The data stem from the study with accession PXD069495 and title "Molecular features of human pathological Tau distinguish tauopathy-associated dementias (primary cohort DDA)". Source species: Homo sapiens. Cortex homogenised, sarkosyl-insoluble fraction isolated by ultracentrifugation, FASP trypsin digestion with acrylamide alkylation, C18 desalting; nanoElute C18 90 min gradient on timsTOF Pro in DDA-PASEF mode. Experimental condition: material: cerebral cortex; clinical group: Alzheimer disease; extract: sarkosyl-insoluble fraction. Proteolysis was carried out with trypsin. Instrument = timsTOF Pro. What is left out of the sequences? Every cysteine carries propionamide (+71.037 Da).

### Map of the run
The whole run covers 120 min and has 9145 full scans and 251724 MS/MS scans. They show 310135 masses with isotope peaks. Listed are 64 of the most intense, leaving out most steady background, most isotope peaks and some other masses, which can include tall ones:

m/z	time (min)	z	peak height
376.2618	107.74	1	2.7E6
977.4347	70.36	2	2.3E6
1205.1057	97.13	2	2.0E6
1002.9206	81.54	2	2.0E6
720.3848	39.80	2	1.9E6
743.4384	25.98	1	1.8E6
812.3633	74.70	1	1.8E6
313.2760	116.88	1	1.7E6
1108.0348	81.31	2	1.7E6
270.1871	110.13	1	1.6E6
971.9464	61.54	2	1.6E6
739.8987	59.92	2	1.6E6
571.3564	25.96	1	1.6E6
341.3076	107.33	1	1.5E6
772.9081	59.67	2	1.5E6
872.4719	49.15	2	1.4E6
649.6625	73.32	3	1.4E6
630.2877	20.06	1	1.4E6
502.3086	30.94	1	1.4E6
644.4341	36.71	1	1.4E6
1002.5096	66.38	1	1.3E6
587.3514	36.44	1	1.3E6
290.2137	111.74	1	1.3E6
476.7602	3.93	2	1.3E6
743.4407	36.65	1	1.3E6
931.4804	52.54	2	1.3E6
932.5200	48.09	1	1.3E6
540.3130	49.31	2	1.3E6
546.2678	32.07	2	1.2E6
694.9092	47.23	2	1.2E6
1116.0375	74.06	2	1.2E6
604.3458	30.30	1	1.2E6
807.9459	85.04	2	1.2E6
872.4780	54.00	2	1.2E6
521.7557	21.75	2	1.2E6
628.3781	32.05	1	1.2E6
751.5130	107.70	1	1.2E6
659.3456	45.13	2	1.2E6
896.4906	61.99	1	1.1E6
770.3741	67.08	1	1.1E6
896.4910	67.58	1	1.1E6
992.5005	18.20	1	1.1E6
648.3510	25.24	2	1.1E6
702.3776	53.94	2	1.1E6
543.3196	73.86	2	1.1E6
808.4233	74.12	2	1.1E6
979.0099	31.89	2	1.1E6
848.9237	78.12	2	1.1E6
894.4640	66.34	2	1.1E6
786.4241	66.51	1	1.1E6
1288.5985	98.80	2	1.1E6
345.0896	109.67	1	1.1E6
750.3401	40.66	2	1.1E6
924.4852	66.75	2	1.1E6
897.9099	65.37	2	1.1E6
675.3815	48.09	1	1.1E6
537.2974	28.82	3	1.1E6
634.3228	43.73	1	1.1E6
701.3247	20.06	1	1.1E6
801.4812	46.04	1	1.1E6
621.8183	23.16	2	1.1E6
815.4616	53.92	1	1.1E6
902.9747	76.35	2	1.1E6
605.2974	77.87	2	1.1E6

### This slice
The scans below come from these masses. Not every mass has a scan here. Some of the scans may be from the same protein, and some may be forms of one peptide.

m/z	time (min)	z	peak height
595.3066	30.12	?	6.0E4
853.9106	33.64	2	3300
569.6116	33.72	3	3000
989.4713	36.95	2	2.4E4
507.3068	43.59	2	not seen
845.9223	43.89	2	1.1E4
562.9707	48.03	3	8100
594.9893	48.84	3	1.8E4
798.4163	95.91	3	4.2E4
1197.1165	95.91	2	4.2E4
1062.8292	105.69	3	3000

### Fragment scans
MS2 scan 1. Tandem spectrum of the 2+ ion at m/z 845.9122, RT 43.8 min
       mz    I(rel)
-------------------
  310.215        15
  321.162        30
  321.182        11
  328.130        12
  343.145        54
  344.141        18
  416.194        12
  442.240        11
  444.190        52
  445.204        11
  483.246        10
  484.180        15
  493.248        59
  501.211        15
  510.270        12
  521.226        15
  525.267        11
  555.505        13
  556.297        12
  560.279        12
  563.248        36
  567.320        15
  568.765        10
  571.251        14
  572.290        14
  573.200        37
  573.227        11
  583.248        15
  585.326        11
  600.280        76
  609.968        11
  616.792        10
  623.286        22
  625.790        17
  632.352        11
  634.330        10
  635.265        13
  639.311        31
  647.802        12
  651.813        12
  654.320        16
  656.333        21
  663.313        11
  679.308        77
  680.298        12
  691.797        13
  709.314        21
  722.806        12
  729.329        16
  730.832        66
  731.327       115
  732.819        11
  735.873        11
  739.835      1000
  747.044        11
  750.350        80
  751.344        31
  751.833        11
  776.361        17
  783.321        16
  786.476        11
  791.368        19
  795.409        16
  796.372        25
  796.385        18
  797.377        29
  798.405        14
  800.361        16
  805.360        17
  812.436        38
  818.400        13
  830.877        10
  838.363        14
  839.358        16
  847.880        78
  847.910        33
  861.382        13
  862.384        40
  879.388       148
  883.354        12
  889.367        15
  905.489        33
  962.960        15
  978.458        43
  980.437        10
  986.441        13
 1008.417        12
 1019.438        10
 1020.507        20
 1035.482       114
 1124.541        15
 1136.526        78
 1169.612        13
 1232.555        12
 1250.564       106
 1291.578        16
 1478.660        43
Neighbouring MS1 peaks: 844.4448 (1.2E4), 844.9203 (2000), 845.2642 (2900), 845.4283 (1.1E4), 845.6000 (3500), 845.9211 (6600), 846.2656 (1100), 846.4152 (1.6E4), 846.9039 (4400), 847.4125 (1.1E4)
Top candidate: VLPMNTGVEAGETACK
Confidence in the match: confident, 99%
Annotated peaks: {"739.84": "y14²⁺", "879.39": "y8", "731.33": "y14-NH3²⁺", "1035.48": "y10", "1250.56": "y12", "750.35": "y7", "1136.53": "y11", "679.31": "y6", "600.28": "int PMNTGV", "730.83": "y14-H2O²⁺", "493.25": "y4", "343.15": "int PMN", "444.19": "int PMNT", "978.46": "y9", "1478.66": "y14", "812.44": "b8", "639.31": "b6-NH3", "321.16": "y2", "796.37": "y15²⁺", "656.33": "b6", "625.79": "y12²⁺", "795.41": "b8-NH3", "501.21": "int PMNTG", "310.22": "b3", "861.38": "y8-H2O", "1232.56": "y12-H2O", "616.79": "y12-H2O²⁺", "568.77": "y11²⁺"}

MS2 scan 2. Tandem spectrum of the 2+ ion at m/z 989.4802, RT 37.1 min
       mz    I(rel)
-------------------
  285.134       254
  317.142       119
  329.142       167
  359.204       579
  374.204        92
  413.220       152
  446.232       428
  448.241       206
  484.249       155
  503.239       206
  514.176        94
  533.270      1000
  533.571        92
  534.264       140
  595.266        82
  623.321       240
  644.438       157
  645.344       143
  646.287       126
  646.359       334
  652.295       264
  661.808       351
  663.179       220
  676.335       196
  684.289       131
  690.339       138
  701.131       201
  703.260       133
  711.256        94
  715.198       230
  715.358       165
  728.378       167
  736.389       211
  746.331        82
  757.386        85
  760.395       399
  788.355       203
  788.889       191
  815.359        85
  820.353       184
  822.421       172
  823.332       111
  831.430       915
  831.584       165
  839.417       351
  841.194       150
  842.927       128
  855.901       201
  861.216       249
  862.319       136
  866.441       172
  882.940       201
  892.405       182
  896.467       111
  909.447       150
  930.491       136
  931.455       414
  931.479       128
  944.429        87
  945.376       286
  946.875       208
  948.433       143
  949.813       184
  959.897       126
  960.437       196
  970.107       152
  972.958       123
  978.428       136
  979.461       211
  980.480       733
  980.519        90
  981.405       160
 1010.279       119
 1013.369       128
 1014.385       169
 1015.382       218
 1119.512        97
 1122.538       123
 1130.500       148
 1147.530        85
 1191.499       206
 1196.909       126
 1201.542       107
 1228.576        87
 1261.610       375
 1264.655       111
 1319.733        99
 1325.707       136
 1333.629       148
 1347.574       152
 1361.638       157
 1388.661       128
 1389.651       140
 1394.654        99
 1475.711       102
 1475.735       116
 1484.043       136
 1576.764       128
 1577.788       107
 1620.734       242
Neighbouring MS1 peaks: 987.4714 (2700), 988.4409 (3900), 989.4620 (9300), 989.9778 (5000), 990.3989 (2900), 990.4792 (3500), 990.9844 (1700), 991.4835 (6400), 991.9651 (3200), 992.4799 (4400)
Top candidate: QSSVTSQSQDVANLSSPSR
Confidence in the match: confident, 99%
Annotated peaks: {"533.27": "y5", "831.43": "y8", "980.48": "parent-H2O²⁺", "359.20": "y3", "446.23": "y4", "760.40": "y7", "646.36": "y6", "503.24": "b5", "788.36": "b8-NH3", "788.89": "y15²⁺", "1130.50": "b11-NH3", "930.49": "y9", "1388.66": "y13", "1576.76": "y15", "1201.54": "b12-NH3", "1475.71": "y14", "1147.53": "b11"}

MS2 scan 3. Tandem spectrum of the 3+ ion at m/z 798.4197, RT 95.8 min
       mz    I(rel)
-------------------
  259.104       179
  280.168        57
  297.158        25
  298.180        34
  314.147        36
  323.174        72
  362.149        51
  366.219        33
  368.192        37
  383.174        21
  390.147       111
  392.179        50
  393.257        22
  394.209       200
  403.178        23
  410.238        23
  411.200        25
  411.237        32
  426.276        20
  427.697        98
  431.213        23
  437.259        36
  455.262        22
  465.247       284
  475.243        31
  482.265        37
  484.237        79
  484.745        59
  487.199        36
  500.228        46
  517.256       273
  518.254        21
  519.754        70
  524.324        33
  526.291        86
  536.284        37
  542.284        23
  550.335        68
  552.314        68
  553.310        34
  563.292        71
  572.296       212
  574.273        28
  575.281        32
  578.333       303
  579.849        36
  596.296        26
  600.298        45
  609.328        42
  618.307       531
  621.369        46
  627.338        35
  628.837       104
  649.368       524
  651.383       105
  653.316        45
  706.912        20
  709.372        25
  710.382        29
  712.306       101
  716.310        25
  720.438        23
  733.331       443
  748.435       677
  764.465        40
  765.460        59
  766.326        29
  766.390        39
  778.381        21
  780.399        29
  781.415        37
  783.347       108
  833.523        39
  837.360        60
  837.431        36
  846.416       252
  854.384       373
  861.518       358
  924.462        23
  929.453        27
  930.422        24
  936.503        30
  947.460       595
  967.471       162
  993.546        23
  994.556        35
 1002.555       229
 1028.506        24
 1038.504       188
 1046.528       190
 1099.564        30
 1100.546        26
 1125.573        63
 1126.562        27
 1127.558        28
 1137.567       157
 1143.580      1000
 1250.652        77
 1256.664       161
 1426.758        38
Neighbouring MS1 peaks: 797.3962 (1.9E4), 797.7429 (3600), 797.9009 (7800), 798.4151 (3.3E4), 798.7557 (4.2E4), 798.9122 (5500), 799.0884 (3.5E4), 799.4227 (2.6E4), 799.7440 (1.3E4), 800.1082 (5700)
Top candidate: NSGMPPGAAAIAVLPVTLDTPMNR
Confidence in the match: confident, 99%
Annotated peaks: {"1143.58": "y10", "947.46": "y8", "618.31": "y5", "733.33": "y6", "854.38": "b10", "465.25": "int PPGAAA", "517.26": "y4", "846.42": "y7", "1002.56": "y20²⁺", "572.30": "y10²⁺", "394.21": "int PPGAA", "1046.53": "y9", "1038.50": "b12", "259.10": "b3", "967.47": "b11", "1256.66": "y11", "1137.57": "b13", "390.15": "b4", "783.35": "b9", "628.84": "y11²⁺", "712.31": "b8", "526.29": "int PVTLD", "1250.65": "b14", "323.17": "int PPGA", "563.29": "y10-H2O²⁺", "1125.57": "y10-H2O", "837.36": "b10-NH3", "362.15": "a4", "500.23": "y4-NH3", "600.30": "y5-H2O", "1426.76": "y13", "368.19": "int PGAAA", "487.20": "b5", "627.34": "int PVTLDT", "766.33": "b9-NH3", "1127.56": "y10-NH3 iso1", "929.45": "y8-H2O", "1126.56": "y10-NH3", "297.16": "int PGAA", "716.31": "y6-NH3", "930.42": "y8-NH3", "1028.51": "y9-H2O", "993.55": "y20-H2O²⁺", "403.18": "y3-NH3", "431.21": "int TLDT", "383.17": "int GMPP"}

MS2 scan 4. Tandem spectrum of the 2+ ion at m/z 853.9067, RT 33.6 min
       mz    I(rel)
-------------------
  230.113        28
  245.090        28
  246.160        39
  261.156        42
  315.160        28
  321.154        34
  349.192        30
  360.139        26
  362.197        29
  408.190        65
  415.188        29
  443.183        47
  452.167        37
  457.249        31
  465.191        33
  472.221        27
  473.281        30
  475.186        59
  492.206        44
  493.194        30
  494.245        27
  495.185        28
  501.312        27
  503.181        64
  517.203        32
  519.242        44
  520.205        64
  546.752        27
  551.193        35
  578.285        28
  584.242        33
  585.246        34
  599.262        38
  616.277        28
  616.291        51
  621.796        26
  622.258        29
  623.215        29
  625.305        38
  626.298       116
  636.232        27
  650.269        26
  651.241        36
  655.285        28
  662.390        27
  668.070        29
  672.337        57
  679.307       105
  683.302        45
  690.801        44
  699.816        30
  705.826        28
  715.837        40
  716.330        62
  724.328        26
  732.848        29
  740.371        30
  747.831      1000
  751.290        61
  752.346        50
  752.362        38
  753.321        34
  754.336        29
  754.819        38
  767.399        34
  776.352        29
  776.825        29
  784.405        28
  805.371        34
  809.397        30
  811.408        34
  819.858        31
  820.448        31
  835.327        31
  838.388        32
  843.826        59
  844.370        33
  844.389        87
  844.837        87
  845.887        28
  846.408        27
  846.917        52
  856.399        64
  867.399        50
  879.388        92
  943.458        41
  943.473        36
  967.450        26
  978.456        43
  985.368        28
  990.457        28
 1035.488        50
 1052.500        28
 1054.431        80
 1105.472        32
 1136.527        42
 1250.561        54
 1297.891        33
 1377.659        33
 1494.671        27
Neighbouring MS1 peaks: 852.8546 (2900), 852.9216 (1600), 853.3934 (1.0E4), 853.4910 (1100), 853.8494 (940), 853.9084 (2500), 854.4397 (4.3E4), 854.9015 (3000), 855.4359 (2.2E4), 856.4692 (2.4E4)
Compared with scan 1, this peptide measures about 15.99 Da heavier. Shared peaks include that scan's y2, y6, y8, y9, y10, y11 and y12. Shifted by that mass, divided by the ion's charge: that scan's b6 to 672.34, y14 to 1494.67, y14²⁺ to 747.83.
Top candidate: VLPM[Oxidation]NTGVEAGETACK
Confidence in the match: confident, 99%
Annotated peaks: {"747.83": "y14²⁺", "679.31": "y6", "879.39": "y8", "672.34": "b6", "1250.56": "y12", "1035.49": "y10", "690.80": "y13-NH3²⁺", "978.46": "y9", "1136.53": "y11", "715.84": "y14-CH4SO²⁺", "321.15": "y2", "811.41": "b8-NH3", "457.25": "b4", "616.28": "int PM[Oxidation]NTGV", "472.22": "int LPM[Oxidation]N", "1494.67": "y14"}
Apparently also in the isolation window: QEDFMTTM[Oxidation]DANEEK (2+), giving y4 519.24, b4 520.21, b5 651.24, y9 1054.43

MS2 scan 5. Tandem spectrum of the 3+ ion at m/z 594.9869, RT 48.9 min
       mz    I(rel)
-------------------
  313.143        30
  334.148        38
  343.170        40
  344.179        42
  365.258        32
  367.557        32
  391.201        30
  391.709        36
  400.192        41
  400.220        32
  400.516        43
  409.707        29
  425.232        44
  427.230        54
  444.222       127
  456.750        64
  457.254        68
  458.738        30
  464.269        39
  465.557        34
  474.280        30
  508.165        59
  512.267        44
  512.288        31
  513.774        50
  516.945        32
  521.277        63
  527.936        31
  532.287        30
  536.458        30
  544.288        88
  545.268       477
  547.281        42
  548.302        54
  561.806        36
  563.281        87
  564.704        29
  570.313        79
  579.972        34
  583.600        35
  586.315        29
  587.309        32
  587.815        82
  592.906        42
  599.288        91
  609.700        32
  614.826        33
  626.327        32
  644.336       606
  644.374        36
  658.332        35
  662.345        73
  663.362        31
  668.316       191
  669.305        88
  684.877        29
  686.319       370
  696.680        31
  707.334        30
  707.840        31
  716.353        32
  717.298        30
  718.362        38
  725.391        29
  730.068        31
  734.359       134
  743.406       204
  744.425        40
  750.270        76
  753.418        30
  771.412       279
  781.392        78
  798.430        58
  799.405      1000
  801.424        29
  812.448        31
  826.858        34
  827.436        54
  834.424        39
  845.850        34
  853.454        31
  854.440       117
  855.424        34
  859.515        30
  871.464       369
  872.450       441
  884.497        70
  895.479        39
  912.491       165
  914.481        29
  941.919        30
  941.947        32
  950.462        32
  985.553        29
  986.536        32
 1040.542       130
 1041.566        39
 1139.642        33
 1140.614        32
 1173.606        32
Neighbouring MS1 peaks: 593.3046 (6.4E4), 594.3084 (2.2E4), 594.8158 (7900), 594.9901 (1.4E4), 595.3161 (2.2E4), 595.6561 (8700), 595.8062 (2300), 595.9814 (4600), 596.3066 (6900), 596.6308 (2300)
Top candidate: NRPSSGSLIQVVTT[Dehydrated]EGR
Confidence in the match: tentative, 50%
Next best: NRPSSGSLIQVVTTE[Dehydrated]GR [doubtful, 35%]
Annotated peaks (first sequence): {"799.41": "b8", "644.34": "y6", "545.27": "y5", "686.32": "b7", "871.46": "y8", "771.41": "a8", "743.41": "y7", "668.32": "b7-H2O", "912.49": "b9", "1040.54": "b10", "444.22": "y4", "854.44": "y8-NH3", "599.29": "b6", "570.31": "b11²⁺", "781.39": "b8-H2O", "884.50": "a9", "457.25": "b9²⁺ iso1", "456.75": "b9²⁺", "427.23": "y8-H2O²⁺", "512.27": "b10-NH3²⁺", "343.17": "y3-H2O", "561.81": "b11-NH3²⁺", "658.33": "a7", "626.33": "y6-H2O", "853.45": "y8-H2O", "391.20": "b8-H2O²⁺", "725.39": "y7-H2O"}

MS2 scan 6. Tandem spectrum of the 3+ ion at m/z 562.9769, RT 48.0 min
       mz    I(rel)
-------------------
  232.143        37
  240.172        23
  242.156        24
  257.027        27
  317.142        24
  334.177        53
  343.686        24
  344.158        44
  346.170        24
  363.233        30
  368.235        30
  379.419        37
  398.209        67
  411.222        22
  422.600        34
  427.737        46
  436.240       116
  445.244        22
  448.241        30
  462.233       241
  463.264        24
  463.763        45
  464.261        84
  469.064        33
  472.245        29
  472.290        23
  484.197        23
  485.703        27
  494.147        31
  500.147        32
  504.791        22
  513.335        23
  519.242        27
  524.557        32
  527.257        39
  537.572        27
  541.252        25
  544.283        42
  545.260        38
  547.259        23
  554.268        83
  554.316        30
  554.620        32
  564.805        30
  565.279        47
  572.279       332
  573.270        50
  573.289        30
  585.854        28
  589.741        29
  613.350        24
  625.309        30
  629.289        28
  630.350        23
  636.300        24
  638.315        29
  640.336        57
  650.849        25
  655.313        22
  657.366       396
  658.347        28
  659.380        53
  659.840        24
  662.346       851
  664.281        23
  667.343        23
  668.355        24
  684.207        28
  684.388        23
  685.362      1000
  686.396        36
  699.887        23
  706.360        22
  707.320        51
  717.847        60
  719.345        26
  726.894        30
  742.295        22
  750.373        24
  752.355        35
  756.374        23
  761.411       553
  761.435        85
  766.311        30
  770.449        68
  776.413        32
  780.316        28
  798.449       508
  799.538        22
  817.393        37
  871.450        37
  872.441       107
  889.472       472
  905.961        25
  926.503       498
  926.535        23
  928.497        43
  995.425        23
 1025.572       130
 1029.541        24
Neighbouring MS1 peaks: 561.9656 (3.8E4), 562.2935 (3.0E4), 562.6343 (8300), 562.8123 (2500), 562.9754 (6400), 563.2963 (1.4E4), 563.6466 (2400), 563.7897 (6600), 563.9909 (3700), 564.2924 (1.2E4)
Top candidate: RPSSGSLIQVVTTEGR
Confidence in the match: confident, 99%
Annotated peaks: {"685.36": "b7", "662.35": "y6", "761.41": "y7", "798.45": "b8", "926.50": "b9", "889.47": "y8", "657.37": "a7", "572.28": "b6", "462.23": "y4", "1025.57": "b10", "436.24": "y8-H2O²⁺", "872.44": "y8-NH3", "554.27": "b6-H2O", "770.45": "a8", "334.18": "b7-H2O²⁺", "463.76": "b9²⁺", "344.16": "y3-NH3", "544.28": "a6", "545.26": "y5-H2O", "232.14": "y2", "871.45": "y8-H2O", "554.32": "b11-NH3²⁺", "613.35": "b12²⁺", "630.35": "y12²⁺", "667.34": "b7-H2O", "445.24": "y8²⁺"}

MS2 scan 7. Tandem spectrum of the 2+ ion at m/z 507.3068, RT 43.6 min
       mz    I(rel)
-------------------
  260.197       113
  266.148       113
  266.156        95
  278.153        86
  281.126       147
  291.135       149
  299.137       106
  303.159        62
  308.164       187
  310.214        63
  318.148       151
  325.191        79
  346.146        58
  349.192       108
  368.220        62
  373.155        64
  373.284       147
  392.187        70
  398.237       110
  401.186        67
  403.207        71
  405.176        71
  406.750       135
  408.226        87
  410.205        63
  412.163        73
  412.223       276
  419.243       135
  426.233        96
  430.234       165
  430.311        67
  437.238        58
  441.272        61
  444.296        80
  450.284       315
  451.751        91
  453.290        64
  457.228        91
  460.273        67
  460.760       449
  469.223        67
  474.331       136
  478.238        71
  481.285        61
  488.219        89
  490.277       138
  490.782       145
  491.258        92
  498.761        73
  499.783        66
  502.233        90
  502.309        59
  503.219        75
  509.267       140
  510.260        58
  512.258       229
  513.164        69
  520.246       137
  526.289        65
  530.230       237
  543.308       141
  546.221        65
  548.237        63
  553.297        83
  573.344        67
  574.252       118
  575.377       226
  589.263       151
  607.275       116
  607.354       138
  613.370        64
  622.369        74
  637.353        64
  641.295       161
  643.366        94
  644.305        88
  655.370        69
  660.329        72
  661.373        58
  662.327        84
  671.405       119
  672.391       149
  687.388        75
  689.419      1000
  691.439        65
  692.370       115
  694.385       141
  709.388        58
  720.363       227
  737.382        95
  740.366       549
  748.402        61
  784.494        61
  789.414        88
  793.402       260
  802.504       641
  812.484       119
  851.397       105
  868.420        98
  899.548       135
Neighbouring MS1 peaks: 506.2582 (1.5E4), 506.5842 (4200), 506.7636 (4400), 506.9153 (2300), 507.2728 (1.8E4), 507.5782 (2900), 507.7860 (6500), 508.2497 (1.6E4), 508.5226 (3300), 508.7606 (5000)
Top candidate: NPINTTLLK
Confidence in the match: confident, 99%
Annotated peaks: {"689.42": "y6", "802.50": "y7", "450.28": "y8²⁺", "575.38": "y5", "308.16": "b3-NH3", "430.23": "int INTT", "672.39": "y6-NH3", "373.28": "y3", "474.33": "y4", "899.55": "y8", "671.41": "y6-H2O", "260.20": "y2", "426.23": "int PINT", "737.38": "b7-NH3", "325.19": "b3", "784.49": "y7-H2O", "441.27": "y8-H2O²⁺"}

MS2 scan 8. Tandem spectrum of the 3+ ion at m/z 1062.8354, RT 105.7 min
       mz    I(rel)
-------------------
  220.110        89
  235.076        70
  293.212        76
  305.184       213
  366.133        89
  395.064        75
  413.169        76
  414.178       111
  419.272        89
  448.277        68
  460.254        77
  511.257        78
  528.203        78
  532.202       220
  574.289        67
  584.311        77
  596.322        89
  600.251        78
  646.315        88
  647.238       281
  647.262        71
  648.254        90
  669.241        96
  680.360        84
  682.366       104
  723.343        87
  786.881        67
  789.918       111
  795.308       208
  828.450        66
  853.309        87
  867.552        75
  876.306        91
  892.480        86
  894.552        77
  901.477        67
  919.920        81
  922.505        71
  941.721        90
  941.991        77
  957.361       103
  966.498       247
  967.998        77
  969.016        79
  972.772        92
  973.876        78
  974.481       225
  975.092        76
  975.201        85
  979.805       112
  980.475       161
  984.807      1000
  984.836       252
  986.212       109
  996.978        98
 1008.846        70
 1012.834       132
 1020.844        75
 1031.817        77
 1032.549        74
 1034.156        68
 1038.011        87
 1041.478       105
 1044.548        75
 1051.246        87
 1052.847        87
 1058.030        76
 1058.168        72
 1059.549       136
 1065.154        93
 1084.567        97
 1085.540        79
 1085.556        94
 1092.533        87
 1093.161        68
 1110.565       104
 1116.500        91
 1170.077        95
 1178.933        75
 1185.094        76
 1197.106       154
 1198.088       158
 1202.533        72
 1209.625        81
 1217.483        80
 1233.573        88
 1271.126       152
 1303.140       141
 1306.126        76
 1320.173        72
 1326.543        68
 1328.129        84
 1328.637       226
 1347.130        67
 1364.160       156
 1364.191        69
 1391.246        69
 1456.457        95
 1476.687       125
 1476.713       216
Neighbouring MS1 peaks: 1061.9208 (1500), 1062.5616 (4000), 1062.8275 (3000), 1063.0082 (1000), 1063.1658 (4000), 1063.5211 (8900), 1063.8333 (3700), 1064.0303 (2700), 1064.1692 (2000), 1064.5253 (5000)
Top candidate: SM[Oxidation]PEADFSSWTPLEFLVETFHDWITGK
Confidence in the match: fairly confident, 90%
Annotated peaks: {"984.81": "y25³⁺", "647.24": "b6", "966.50": "y16²⁺", "1328.64": "y22²⁺ iso1", "532.20": "b5", "1476.71": "y25²⁺", "305.18": "y3", "1197.11": "y20²⁺", "1233.57": "y10", "1328.13": "y22²⁺", "235.08": "b2"}

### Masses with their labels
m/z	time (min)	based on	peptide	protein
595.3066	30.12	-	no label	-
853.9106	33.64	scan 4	VLPM[Oxidation]NTGVEAGETACK	OAT
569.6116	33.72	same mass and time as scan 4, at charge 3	VLPM[Oxidation]NTGVEAGETACK	OAT
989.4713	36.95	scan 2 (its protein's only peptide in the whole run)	QSSVTSQSQDVANLSSPSR	ATP2B2 (or a close relative) (rests on one peptide)
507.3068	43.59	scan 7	NPINTTLLK	NDRG3
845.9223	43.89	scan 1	VLPMNTGVEAGETACK	OAT
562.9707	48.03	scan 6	RPSSGSLIQVVTTEGR	QDPR
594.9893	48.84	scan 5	NRPSSGSLIQVVTT[Dehydrated]EGR (site uncertain)	QDPR
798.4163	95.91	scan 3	NSGMPPGAAAIAVLPVTLDTPMNR	QDPR
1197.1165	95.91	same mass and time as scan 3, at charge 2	NSGMPPGAAAIAVLPVTLDTPMNR	QDPR
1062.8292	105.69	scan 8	SM[Oxidation]PEADFSSWTPLEFLVETFHDWITGK	QDPR

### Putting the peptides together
- Scans 3, 5, 6 and 8: 4 peptides of Dihydropteridine reductase (QDPR, P09417). These scans cover residues 168-191 and 193-236 of its 244 residues.